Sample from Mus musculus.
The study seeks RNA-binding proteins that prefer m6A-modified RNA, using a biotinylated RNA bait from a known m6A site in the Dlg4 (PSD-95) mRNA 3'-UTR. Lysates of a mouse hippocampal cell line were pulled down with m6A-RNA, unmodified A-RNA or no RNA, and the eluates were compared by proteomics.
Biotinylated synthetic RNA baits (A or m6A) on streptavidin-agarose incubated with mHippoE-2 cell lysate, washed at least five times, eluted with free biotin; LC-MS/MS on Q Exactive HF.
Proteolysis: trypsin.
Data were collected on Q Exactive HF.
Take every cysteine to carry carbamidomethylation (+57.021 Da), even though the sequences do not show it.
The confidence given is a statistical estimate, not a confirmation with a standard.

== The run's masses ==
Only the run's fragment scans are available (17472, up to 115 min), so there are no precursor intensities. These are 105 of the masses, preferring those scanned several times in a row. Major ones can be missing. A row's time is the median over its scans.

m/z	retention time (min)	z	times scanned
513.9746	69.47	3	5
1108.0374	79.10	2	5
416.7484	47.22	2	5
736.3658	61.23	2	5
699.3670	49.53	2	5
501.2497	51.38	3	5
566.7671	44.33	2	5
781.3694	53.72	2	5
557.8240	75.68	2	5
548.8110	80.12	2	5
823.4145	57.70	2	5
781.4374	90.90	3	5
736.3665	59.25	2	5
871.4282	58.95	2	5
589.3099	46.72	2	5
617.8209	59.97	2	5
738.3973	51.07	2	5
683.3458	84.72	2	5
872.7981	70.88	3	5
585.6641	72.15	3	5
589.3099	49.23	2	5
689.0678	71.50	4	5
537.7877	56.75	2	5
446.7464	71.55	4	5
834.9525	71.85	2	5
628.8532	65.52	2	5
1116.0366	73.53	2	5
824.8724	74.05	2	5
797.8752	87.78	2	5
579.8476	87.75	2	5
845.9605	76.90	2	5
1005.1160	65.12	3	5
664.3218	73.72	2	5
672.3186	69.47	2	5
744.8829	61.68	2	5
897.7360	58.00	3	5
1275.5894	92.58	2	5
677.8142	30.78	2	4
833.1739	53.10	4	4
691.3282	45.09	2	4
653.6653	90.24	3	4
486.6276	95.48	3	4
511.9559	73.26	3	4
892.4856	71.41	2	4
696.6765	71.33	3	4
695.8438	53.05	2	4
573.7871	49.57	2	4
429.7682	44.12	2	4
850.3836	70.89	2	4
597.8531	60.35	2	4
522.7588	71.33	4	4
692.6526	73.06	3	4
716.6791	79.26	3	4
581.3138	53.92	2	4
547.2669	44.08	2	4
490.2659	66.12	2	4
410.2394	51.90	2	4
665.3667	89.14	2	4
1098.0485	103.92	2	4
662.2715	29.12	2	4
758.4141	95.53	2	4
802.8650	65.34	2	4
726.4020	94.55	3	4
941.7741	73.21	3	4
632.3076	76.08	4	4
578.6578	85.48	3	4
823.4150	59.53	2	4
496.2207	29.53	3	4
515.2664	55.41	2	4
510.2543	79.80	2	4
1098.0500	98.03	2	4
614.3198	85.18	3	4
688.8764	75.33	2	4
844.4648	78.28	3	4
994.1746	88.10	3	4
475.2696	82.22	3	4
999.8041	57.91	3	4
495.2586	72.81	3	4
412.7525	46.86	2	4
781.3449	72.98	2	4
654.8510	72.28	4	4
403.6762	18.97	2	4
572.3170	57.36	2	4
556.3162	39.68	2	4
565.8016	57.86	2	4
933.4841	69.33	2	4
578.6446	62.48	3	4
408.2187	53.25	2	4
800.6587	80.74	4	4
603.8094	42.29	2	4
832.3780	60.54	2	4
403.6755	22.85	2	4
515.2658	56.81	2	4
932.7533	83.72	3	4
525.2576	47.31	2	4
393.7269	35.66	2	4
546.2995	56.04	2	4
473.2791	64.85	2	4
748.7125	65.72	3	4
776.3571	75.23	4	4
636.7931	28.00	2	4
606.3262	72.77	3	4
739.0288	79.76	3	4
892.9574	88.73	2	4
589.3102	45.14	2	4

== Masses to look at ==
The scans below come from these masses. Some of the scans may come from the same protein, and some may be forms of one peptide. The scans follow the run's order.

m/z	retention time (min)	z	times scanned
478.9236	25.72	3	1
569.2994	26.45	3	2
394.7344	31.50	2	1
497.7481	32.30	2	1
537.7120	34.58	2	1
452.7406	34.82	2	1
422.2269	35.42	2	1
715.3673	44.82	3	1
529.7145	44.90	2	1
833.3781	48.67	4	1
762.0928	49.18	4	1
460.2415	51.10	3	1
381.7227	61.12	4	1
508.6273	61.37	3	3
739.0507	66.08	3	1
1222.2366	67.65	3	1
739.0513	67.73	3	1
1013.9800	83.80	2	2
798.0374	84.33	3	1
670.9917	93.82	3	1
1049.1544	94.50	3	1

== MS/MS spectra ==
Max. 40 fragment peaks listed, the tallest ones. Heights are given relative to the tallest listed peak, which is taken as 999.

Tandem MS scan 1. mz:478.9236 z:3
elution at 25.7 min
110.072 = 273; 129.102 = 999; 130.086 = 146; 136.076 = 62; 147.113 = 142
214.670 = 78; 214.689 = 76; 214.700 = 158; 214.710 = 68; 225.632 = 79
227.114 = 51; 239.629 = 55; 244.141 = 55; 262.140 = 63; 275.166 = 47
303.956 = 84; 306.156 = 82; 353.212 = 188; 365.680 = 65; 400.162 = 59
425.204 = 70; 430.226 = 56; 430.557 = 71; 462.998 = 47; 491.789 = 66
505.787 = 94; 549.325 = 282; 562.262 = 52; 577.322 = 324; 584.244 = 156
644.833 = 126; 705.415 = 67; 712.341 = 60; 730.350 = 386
Top hit: SRPHVKPAHYDK (high, 99%)
Fragment annotation: y1-H2O = 129.102, y6 = 730.350, b5 = 577.322, a5 = 549.325, imm(H) = 110.072, b6++ = 353.212, internal PAHYD = 584.244, y1-NH3 = 130.086, y1 = 147.113, b11++ = 644.833, b9++ = 505.787, internal PAH = 306.156, y3 = 425.204, b6 = 705.415, y6++ = 365.680, y2 = 262.140, imm(Y) = 136.076, y6-H2O = 712.341, b2 = 244.141, b4++ = 239.629, y4 = 562.262, b2-NH3 = 227.114

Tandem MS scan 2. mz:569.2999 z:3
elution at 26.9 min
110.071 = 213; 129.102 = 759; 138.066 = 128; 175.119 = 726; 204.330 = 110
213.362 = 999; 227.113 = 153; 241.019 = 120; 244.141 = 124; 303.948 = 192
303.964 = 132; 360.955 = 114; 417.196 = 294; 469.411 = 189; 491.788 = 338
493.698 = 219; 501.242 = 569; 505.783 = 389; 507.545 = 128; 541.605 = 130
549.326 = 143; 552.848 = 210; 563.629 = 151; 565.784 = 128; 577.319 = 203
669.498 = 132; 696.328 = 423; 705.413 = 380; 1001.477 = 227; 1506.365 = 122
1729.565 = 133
Compared with scan 1, the neutral mass is about 271.13 Da heavier. Shared peaks include scan 1's b2, b5, b6 and b9++. Shifted by that mass, divided by the ion's charge: that scan's y3 to 696.328 (y5 here), y6 to 1001.477 (y8 here), y6++ to 501.242 (y8++ here).
Top hit: SRPHVKPAHYDKDR (fairly high, 90%)
Fragment annotation: y1 = 175.119, y8++ = 501.242, y5 = 696.328, b9++ = 505.783, b6 = 705.413, y6++ = 417.196, y8 = 1001.477, imm(H) = 110.071, b5 = 577.319, b2-NH3 = 227.113, precursor-NH3+++ = 563.629, a5 = 549.326, b2 = 244.141

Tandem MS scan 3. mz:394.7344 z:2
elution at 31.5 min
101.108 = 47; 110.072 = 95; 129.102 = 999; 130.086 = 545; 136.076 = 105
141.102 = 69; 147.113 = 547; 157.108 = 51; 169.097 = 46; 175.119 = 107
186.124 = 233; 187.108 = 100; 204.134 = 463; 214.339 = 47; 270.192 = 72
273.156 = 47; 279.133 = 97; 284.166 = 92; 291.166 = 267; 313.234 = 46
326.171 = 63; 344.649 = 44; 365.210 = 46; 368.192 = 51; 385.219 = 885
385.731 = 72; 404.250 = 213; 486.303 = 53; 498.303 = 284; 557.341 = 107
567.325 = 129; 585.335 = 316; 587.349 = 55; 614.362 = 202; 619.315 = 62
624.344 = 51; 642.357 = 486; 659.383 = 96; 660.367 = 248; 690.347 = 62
Top hit: RLDISGK (high, 99%)
Fragment annotation: y1-H2O = 129.102, b3 = 385.219, y1 = 147.113, y1-NH3 = 130.086, b6 = 642.357, y2 = 204.134, b5 = 585.335, b4 = 498.303, y3 = 291.166, y2-H2O = 186.124, y4 = 404.250, a6 = 614.362, b5-H2O = 567.325, a5 = 557.341, y2-NH3 = 187.108, b5-H2O++ = 284.166, precursor-H2O++ = 385.731, b2 = 270.192, b6-H2O = 624.344, b3-NH3 = 368.192, y3-H2O = 273.156, imm(K) = 101.108

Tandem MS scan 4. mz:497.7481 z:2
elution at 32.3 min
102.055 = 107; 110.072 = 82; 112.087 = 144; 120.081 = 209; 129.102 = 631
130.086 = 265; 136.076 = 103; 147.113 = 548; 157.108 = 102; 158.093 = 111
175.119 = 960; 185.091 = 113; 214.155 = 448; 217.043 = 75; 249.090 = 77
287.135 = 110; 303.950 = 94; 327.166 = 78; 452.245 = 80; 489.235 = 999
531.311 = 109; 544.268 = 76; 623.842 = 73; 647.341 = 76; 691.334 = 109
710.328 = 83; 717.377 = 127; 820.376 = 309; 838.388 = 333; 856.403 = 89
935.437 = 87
Top hit: RQVCFER (high, 98%)
Fragment annotation: precursor-NH3++ = 489.235, y1 = 175.119, y6 = 838.388, b6 = 820.376, imm(F) = 120.081, imm(R-NH3) = 112.087, y1-NH3 = 158.093, y2-NH3 = 287.135, b5 = 691.334, imm(E) = 102.055, y1-H2O = 157.108, y5 = 710.328, b4 = 544.268

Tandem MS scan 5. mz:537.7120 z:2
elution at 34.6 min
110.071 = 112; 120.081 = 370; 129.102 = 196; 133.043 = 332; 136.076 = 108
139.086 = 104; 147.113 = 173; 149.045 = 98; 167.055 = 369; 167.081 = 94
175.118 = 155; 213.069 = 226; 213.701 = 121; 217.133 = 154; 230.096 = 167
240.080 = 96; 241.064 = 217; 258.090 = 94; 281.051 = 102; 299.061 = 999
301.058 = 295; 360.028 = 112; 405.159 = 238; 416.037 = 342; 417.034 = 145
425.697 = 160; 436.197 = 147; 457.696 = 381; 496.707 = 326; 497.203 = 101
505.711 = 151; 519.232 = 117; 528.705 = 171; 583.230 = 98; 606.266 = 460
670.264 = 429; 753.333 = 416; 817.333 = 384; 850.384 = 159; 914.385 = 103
Top hit: CPFSM[Oxidation]TCR (high, 99%)
Fragment annotation: y5-CH4SO = 606.266, y5 = 670.264, y6-CH4SO = 753.333, y6 = 817.333, y7++ = 457.696, imm(F) = 120.081, a1 = 133.043, b3 = 405.159, precursor-H2O++ = 528.705, a2 = 230.096, y7-CH4SO++ = 425.697, y7-CH4SO = 850.384, y1 = 175.118, precursor-CH4SO++ = 505.711, y3 = 436.197, y4-CH4SO = 519.232, y7 = 914.385, y4 = 583.230, b2-H2O = 240.080, b2 = 258.090

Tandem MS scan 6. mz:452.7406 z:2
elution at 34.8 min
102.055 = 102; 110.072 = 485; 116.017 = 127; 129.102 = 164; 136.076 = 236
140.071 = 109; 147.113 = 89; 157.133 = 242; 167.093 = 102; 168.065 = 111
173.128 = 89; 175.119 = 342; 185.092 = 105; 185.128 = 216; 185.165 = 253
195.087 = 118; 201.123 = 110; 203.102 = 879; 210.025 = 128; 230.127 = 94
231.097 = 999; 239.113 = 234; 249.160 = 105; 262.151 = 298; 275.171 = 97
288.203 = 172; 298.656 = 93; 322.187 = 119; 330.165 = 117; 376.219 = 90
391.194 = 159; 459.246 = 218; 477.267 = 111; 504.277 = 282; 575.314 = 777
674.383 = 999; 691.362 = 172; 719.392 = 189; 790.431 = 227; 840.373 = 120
Top hit: TEVAIESR (high, 99%)
Fragment annotation: y6 = 674.383, b2 = 231.097, a2 = 203.102, y5 = 575.314, y1 = 175.119, y2 = 262.151, y4 = 504.277, internal AI-CO = 157.133, internal AI = 185.128, y3 = 391.194, b3 = 330.165, imm(E) = 102.055

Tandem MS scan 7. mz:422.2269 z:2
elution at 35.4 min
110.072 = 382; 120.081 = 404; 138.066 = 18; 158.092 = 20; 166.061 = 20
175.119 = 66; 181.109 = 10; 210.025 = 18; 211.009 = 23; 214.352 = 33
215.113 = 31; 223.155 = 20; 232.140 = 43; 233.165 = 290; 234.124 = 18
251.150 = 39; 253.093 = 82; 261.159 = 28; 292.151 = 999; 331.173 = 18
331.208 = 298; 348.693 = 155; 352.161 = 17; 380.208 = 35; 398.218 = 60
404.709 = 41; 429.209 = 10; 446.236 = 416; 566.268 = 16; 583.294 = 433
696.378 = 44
Top hit: FLHDVGR (high, 99%)
Fragment annotation: y5++ = 292.151, y5 = 583.294, y4 = 446.236, imm(F) = 120.081, imm(H) = 110.072, y3 = 331.208, a2 = 233.165, y6++ = 348.693, internal HD = 253.093, y1 = 175.119, b3 = 398.218, y6 = 696.378, y2 = 232.140, internal LH = 251.150, b3-H2O = 380.208, y2-NH3 = 215.113, b2 = 261.159, internal LH-CO = 223.155, y1-NH3 = 158.092, internal HDV = 352.161, y5-NH3 = 566.268, y4-NH3 = 429.209

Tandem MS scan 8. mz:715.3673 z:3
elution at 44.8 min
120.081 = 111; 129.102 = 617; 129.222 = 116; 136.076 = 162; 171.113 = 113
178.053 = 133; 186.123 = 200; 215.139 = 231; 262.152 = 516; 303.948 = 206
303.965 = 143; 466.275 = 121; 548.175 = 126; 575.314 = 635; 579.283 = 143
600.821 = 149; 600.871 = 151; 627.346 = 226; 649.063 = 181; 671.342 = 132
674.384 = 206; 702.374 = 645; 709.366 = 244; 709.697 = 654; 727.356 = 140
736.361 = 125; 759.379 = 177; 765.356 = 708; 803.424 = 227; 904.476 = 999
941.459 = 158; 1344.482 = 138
Compared with scan 6, the neutral mass is about 1239.61 Da heavier. Recurring here: scan 6's y2, y5 and y6.
Top hit: IRLEDGQENGKTEVAIESR (fairly high, 90%)
Fragment annotation: y8 = 904.476, precursor-NH3+++ = 709.697, y5 = 575.314, y2 = 262.152, precursor-H2O+++ = 709.366, y7 = 803.424, b5 = 627.346, y6 = 674.384, internal GK = 186.123, y14++ = 759.379, b8 = 941.459, b13-NH3++ = 727.356, b12++ = 671.342, internal VA = 171.113

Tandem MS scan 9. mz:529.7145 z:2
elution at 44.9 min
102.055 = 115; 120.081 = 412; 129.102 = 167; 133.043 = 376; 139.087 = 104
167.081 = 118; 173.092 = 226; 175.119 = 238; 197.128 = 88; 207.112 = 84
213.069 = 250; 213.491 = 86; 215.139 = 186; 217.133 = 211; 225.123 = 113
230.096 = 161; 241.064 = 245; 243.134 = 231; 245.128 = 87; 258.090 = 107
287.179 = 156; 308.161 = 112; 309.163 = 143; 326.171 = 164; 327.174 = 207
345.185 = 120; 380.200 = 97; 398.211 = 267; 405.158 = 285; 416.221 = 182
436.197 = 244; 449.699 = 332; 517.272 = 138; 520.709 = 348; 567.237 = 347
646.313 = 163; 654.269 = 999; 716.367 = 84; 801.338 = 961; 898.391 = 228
Relative to scan 5, the neutral mass is about 15.99 Da lighter. Recurring here: scan 5's b2, b3, y1 and y3. Moved by the same mass, divided by the ion's charge: scan 5's y4 to 567.237, y5 to 654.269, y6 to 801.338, y7 to 898.391, y7++ to 449.699.
Top hit: CPFSMTCR (high, 99%)
Fragment annotation: y5 = 654.269, y6 = 801.338, imm(F) = 120.081, a1 = 133.043, precursor-H2O++ = 520.709, y4 = 567.237, y7++ = 449.699, b3 = 405.158, y3 = 436.197, y1 = 175.119, y7 = 898.391, internal PF-CO = 217.133, a2 = 230.096, b2 = 258.090, internal PF = 245.128

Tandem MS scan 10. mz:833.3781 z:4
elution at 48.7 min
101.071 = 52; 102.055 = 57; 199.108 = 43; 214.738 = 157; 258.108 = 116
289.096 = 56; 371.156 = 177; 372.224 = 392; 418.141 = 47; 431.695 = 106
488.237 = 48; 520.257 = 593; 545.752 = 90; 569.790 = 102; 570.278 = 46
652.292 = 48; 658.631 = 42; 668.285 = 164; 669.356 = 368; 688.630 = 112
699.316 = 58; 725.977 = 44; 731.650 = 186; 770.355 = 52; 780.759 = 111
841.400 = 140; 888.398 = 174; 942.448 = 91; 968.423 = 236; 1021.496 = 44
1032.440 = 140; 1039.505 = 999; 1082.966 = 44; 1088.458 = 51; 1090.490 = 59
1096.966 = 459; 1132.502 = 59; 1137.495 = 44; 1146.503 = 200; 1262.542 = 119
Top hit: ERFHEYLDGDKQEGACQEVPTGDPAEPGAK (high, 99%)
Fragment annotation: y11 = 1039.505, y11++ = 520.257, b18++ = 1096.966, y4 = 372.224, y7 = 669.356, b16++ = 968.423, b19++ = 1146.503, b18+++ = 731.650, internal PTGD = 371.156, b15++ = 888.398, b17++ = 1032.440, y9 = 841.400, b10 = 1262.542, internal QE = 258.108, b17+++ = 688.630, b6++ = 431.695, y12++ = 569.790, y10 = 942.448, b8++ = 545.752, b8 = 1090.490, b5 = 699.316, a1 = 102.055, internal CQ = 289.096, imm(Q) = 101.071, b18-NH3++ = 1088.458, b7++ = 488.237, internal CQE = 418.141, b4 = 570.278, b19-H2O++ = 1137.495, y11-H2O = 1021.496, internal PT = 199.108

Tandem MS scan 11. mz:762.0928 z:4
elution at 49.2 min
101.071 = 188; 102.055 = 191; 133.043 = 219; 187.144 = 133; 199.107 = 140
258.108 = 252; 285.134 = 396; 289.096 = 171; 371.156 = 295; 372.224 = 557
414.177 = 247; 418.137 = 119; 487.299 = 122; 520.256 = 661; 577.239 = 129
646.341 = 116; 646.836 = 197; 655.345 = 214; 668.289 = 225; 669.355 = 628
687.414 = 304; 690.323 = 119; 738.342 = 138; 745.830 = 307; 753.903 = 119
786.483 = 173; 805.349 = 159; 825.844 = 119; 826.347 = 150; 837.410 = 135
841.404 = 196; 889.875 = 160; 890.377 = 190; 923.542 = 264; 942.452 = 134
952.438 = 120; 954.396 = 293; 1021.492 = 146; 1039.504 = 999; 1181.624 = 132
Relative to scan 10, this peptide measures about 285.14 Da lighter. The peaks in common include that scan's y4, y7, y9, y10, y11 and y11++. Moved by the same mass, divided by the ion's charge: scan 10's b4 to 285.134 (b2 here), b5 to 414.177 (b3 here), b8 to 805.349 (b6 here), b15++ to 745.830 (b13++ here), b16++ to 825.844 (b14++ here).
Top hit: FHEYLDGDKQEGACQEVPTGDPAEPGAK (high, 99%)
Fragment annotation: y11 = 1039.504, y11++ = 520.256, y7 = 669.355, y4 = 372.224, b2 = 285.134, b13++ = 745.830, internal PTGD = 371.156, b16++ = 954.396, internal QE = 258.108, b3 = 414.177, imm(C(cam)) = 133.043, y9 = 841.404, imm(E) = 102.055, b15++ iso1 = 890.377, imm(Q) = 101.071, internal CQ = 289.096, b15++ = 889.875, b6 = 805.349, b14++ iso1 = 826.347, y11-H2O = 1021.492, internal PT = 199.107, y10 = 942.452, b4 = 577.239, b5 = 690.323, b14++ = 825.844, internal CQE = 418.137

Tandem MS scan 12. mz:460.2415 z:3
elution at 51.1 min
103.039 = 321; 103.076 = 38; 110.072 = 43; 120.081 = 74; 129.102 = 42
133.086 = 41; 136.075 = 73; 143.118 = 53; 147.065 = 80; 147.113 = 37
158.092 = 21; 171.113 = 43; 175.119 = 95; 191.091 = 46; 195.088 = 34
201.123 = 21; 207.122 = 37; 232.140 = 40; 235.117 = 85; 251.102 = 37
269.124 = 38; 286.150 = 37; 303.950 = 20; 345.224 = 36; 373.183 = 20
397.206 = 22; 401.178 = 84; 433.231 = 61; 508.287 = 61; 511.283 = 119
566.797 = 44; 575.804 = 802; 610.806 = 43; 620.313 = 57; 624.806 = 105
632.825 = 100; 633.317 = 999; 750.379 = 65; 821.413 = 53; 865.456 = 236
Top hit: IN[Deamidated]ERPPYYLGR (high, 99%)
Fragment annotation: y10++ = 633.317, y9++ = 575.804, y7 = 865.456, y8++ = 511.283, y10-NH3++ = 624.806, y1 = 175.119, internal N[Deamidated]ER = 401.178, imm(Y) = 136.075, y7++ = 433.231, y4 = 508.287, internal LG-CO = 143.118, y9-H2O++ = 566.797, internal LG = 171.113, y2 = 232.140, internal ER = 286.150, y3 = 345.224, y1-NH3 = 158.092, a2 = 201.123

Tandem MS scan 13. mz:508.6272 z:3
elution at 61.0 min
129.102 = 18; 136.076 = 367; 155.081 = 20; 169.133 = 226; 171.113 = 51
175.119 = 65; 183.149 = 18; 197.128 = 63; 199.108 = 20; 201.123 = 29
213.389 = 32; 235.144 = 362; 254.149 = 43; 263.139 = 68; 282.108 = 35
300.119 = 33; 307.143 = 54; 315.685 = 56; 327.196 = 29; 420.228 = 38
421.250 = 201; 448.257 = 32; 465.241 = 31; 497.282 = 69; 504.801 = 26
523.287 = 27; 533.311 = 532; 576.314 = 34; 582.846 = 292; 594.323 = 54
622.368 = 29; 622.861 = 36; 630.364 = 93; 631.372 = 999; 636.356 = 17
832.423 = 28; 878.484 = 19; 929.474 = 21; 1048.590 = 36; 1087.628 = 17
Top hit: YVPVGLLERPPQR (high, 99%)
Fragment annotation: y11++ = 631.372, y9++ = 533.311, imm(Y) = 136.076, a2 = 235.144, y10++ = 582.846, internal VP-CO = 169.133, y11+++ = 421.250, y4 = 497.282, b2 = 263.139, y1 = 175.119, internal VP = 197.128, internal GL = 171.113, internal PVG = 254.149, y9-NH3 = 1048.590, y11-NH3++ = 622.861, y7++ = 448.257, y11-H2O++ = 622.368, y5++ = 327.196, y8++ = 504.801, y7-NH3 = 878.484, y5-NH3 = 636.356
Likely co-fragmented peptide: TPPGVAAPSDPLLCK, charge 3, m/z 508.27; its peaks: b2 = 199.108, y2 = 307.143, y3 = 420.228, b6 = 523.287, b7 = 594.323, y5 = 630.364, y7 = 832.423, y8 = 929.474

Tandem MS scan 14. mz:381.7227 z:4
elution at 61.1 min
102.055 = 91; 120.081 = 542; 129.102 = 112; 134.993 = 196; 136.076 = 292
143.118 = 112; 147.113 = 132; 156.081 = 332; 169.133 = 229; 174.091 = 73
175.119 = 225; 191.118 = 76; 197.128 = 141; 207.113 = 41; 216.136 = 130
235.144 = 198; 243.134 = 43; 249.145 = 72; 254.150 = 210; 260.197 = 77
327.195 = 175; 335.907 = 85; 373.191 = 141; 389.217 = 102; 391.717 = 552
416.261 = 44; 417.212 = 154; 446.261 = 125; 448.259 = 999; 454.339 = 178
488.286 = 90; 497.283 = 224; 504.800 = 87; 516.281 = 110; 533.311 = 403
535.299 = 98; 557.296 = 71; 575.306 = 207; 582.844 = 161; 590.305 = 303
The same neutral mass as scan 13, in a different charge state and at about the same time. Shared peaks include scan 13's y1, y4, y5++, y7++, y8++, y9++ and y10++.
Top hit: YVPVGLLERPPQR (high, 99%)
Fragment annotation: y7++ = 448.259, y6++ = 391.717, y9++ = 533.311, imm(Y) = 136.076, internal VP-CO = 169.133, y1 = 175.119, y4 = 497.283, internal PVG = 254.150, a2 = 235.144, y5++ = 327.195, y10++ = 582.844, internal VP = 197.128, b5 = 516.281, imm(E) = 102.055, a5 = 488.286, y8++ = 504.800, y4++ = 249.145, internal LE = 243.134

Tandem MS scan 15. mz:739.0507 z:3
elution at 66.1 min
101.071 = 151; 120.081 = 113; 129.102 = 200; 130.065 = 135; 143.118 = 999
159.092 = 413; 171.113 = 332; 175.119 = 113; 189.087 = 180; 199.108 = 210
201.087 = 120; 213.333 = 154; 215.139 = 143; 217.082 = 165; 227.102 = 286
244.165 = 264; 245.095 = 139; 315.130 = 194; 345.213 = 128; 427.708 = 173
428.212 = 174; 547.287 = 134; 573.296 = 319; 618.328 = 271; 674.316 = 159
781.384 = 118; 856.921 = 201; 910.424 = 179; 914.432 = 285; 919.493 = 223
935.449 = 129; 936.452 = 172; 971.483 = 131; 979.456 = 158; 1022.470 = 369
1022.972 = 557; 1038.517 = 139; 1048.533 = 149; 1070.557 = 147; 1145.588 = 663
Top hit: LTQSPM[Oxidation]PTVVPETTVAMATPK (high, 99%)
Fragment annotation: y11 = 1145.588, y11++ = 573.296, y6 = 618.328, y2 = 244.165, y9 = 919.493, y1-H2O = 129.102, b6 = 674.316, imm(Q) = 101.071, y10 = 1048.533, b10 = 1070.557, b2 = 215.139, y5 = 547.287, b9 = 971.483, y3 = 345.213

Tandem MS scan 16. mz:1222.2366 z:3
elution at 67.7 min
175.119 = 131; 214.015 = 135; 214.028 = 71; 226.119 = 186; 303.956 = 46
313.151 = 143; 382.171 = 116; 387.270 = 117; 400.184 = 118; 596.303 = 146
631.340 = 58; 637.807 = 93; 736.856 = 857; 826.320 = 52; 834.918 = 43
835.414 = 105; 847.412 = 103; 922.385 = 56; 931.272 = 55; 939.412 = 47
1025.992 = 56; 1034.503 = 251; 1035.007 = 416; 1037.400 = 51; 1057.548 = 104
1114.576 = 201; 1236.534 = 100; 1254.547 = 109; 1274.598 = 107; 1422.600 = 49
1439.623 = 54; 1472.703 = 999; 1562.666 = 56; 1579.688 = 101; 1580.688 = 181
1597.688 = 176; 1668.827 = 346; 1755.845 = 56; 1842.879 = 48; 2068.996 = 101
Top hit: QNSCHAQLDTVGGAGTPQSSPVPTCGPLTDEDVIR (fairly high, 90%)
Fragment annotation: y13 = 1472.703, y13++ = 736.856, y19++ iso1 = 1035.007, y15 = 1668.827, y19++ = 1034.503, y10 = 1114.576, internal PQ = 226.119, b16-NH3 = 1580.688, b16 = 1597.688, internal PQSSPV = 596.303, internal PQS = 313.151, y1 = 175.119, internal PQSS = 400.184, y3 = 387.270, b11 = 1254.547, y11 = 1274.598, y9 = 1057.548, y7 = 847.412, b16-H2O = 1579.688, b11-H2O = 1236.534, y11++ = 637.807, y5 = 631.340, y19-NH3++ = 1025.992, y16 = 1755.845, b8-NH3 = 922.385, b14 = 1439.623, b7 = 826.320, b9-NH3 = 1037.400, b14-NH3 = 1422.600, y17 = 1842.879, b8 = 939.412, y15++ = 834.918

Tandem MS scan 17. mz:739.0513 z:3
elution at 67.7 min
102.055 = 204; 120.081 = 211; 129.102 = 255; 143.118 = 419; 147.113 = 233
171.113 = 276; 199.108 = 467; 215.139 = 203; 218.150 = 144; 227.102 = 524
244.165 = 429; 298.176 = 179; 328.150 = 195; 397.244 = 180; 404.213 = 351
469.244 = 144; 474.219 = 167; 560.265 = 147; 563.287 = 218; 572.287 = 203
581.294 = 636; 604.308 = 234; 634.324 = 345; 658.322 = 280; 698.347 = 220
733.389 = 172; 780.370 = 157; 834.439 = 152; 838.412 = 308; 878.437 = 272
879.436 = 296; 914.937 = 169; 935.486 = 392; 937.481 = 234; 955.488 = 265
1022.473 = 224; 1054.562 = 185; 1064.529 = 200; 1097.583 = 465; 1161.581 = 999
Top hit: LTQSPMPTVVPETTVAM[Oxidation]ATPK (high, 99%)
Fragment annotation: y11 = 1161.581, y11++ = 581.294, internal PE = 227.102, internal PT = 199.108, y11-CH4SO = 1097.583, y2 = 244.165, internal VA-CO = 143.118, y9 = 935.486, y6 = 634.324, b8-H2O = 838.412, b6 = 658.322, internal VA = 171.113, b9 = 955.488, y1-H2O = 129.102, b9-H2O = 937.481, y1 = 147.113, y5 = 563.287, imm(E) = 102.055, b2 = 215.139, y11-H2O++ = 572.287, y10 = 1064.529, internal PET = 328.150, b10 = 1054.562, internal PTVV = 397.244, internal PTV = 298.176, y7 = 733.389, y8 = 834.439

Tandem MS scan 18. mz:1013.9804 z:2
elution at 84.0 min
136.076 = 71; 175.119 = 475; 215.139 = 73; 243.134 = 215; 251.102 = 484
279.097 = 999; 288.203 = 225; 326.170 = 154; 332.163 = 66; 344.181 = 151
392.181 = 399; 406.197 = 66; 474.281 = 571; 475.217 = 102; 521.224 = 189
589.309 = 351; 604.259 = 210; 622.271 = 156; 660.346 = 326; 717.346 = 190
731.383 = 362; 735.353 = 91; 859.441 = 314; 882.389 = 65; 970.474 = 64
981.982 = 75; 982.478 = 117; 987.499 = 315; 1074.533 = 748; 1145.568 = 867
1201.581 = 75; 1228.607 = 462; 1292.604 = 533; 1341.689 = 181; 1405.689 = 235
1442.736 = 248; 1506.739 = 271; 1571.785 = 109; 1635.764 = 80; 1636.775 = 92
Top hit: DYLETLM[Oxidation]ASQQAADWIR (high, 99%)
Fragment annotation: b2 = 279.097, y10 = 1145.568, y9 = 1074.533, y3 = 474.281, y11 = 1292.604, a2 = 251.102, y1 = 175.119, y11-CH4SO = 1228.607, b3 = 392.181, y6 = 731.383, y4 = 589.309, y5 = 660.346, y8 = 987.499, y7 = 859.441, y13 = 1506.739, y13-CH4SO = 1442.736, y12 = 1405.689, y2 = 288.203, internal LE = 243.134, b5-H2O = 604.259, b6-H2O = 717.346, b4 = 521.224, y12-CH4SO = 1341.689, b5 = 622.271, internal LET-H2O = 326.170, internal LET = 344.181, precursor-CH4SO++ iso1 = 982.478, y14-CH4SO = 1571.785, y14 iso1 = 1636.775, b6 = 735.353, y14 = 1635.764, precursor-CH4SO++ = 981.982, internal TL = 215.139, imm(Y) = 136.076, internal YLE = 406.197, internal LM[Oxidation]A = 332.163, b7 = 882.389, y8-NH3 = 970.474

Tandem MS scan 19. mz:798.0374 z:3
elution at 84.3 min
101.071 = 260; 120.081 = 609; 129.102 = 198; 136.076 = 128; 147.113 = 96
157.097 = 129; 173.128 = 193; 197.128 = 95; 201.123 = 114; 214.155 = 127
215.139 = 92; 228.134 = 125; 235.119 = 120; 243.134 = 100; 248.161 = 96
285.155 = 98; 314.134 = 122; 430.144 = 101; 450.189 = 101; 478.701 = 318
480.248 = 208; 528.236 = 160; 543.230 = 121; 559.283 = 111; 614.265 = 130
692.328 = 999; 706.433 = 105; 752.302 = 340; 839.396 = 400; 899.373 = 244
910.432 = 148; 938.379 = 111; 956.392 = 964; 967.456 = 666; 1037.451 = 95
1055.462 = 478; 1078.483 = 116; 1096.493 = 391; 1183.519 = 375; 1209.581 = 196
Top hit: HPCEDIFGVQLEGAFPDTMTK (high, 99%)
Fragment annotation: y6 = 692.328, b8 = 956.392, y9 = 967.456, imm(F) = 120.081, b9 = 1055.462, y7 = 839.396, y10 = 1096.493, b10 = 1183.519, b6 = 752.302, b8++ = 478.701, imm(Q) = 101.071, b7 = 899.373, y4 = 480.248, y1-H2O = 129.102, y11 = 1209.581, b9++ = 528.236, y8 = 910.432, internal GV = 157.097, internal VQ = 228.134, internal PDT = 314.134, b2 = 235.119, y10-H2O = 1078.483, b8-H2O = 938.379, b7++ = 450.189, internal LE = 243.134, internal GVQ = 285.155, y2 = 248.161, y1 = 147.113, b9-H2O = 1037.451, internal LE-CO = 215.139

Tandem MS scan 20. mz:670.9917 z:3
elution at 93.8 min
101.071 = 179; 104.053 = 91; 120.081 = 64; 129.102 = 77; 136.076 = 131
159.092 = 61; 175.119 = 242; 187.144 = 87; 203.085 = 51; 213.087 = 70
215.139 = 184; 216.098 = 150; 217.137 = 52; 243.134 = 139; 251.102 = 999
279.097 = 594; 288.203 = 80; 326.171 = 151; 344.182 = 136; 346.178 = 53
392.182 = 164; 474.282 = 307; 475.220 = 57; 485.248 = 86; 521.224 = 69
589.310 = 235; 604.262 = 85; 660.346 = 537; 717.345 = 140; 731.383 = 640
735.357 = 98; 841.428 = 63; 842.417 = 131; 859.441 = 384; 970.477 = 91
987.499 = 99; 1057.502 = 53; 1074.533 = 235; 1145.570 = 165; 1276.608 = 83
Against scan 18, this peptide measures about 15.99 Da lighter. Recurring here: scan 18's y3, y4, y5, y6, y7, y8, y9 and y10. Shifted by that mass: scan 18's y11 to 1276.608.
Top hit: DYLETLMASQQAADWIR (high, 99%)
Fragment annotation: a2 = 251.102, y6 = 731.383, b2 = 279.097, y5 = 660.346, y7 = 859.441, y3 = 474.282, y1 = 175.119, y9 = 1074.533, y4 = 589.310, internal TL = 215.139, imm(Q) = 101.071, y10 = 1145.570, b3 = 392.182, internal LET-H2O = 326.171, internal SQ = 216.098, b6-H2O = 717.345, internal LE = 243.134, internal LET = 344.182, imm(Y) = 136.076, y7-NH3 = 842.417, y8 = 987.499, b6 = 735.357, imm(M) = 104.053, y8-NH3 = 970.477, internal TL-CO = 187.144, y8-H2O++ = 485.248, b5-H2O = 604.262, y11 = 1276.608, y2 = 288.203, b4 = 521.224, y7-H2O = 841.428, imm(W) = 159.092, internal ETLM = 475.220, internal TLM = 346.178, y9-NH3 = 1057.502, internal MA = 203.085

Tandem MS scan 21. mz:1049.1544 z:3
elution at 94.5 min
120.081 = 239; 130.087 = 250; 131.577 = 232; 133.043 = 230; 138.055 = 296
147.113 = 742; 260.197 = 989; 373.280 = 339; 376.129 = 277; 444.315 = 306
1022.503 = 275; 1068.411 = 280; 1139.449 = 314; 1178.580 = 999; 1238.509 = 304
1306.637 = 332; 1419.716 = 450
Top hit: FGADVTCGEMAVCTNLLQGQM[Oxidation]SEWALLK (fairly high, 90%)
Fragment annotation: y10 = 1178.580, y2 = 260.197, y1 = 147.113, y12 = 1419.716, y3 = 373.280, y11 = 1306.637, b11 = 1139.449, y4 = 444.315, b12 = 1238.509, b10 = 1068.411, internal CTN = 376.129, y1-NH3 = 130.087, imm(F) = 120.081, imm(C(cam)) = 133.043

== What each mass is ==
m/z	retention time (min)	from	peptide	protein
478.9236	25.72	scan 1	SRPHVKPAHYDK	Dus3l
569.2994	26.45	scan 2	SRPHVKPAHYDKDR	Dus3l
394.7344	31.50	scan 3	RLDISGK	Dus3l
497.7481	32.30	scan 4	RQVCFER	Dus3l
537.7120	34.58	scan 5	CPFSM[Oxidation]TCR	Dus3l
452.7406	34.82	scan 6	TEVAIESR	Dus3l
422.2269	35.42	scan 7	FLHDVGR	Dus3l
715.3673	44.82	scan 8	IRLEDGQENGKTEVAIESR	Dus3l
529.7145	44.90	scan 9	CPFSMTCR	Dus3l
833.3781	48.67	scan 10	ERFHEYLDGDKQEGACQEVPTGDPAEPGAK	Dus3l
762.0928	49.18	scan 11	FHEYLDGDKQEGACQEVPTGDPAEPGAK	Dus3l
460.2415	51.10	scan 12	IN[Deamidated]ERPPYYLGR	Dus3l
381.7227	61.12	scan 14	YVPVGLLERPPQR	Dus3l
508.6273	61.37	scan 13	YVPVGLLERPPQR	Dus3l
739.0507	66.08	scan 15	LTQSPM[Oxidation]PTVVPETTVAMATPK	Dus3l
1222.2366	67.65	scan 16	QNSCHAQLDTVGGAGTPQSSPVPTCGPLTDEDVIR	Dus3l
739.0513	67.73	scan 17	LTQSPMPTVVPETTVAM[Oxidation]ATPK	Dus3l
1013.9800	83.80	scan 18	DYLETLM[Oxidation]ASQQAADWIR	Dus3l
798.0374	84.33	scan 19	HPCEDIFGVQLEGAFPDTMTK	Dus3l
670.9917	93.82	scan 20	DYLETLMASQQAADWIR	Dus3l
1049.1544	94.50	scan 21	FGADVTCGEMAVCTNLLQGQM[Oxidation]SEWALLK	Dus3l

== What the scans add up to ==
- Scans 1, 2, 3, 4, 5, 6, 7, 8, 9, 10, 11, 12, 13, 14, 15, 16, 17, 18, 19, 20 and 21: 17 peptides of tRNA-dihydrouridine(47) synthase [NAD(P)(+)]-like (Dus3l, Q91XI1). These scans cover residues 35-64, 66-84, 98-111, 132-138, 160-167, 210-216, 224-279, 287-293, 314-341, 343-363 and 572-612 of its 637 residues.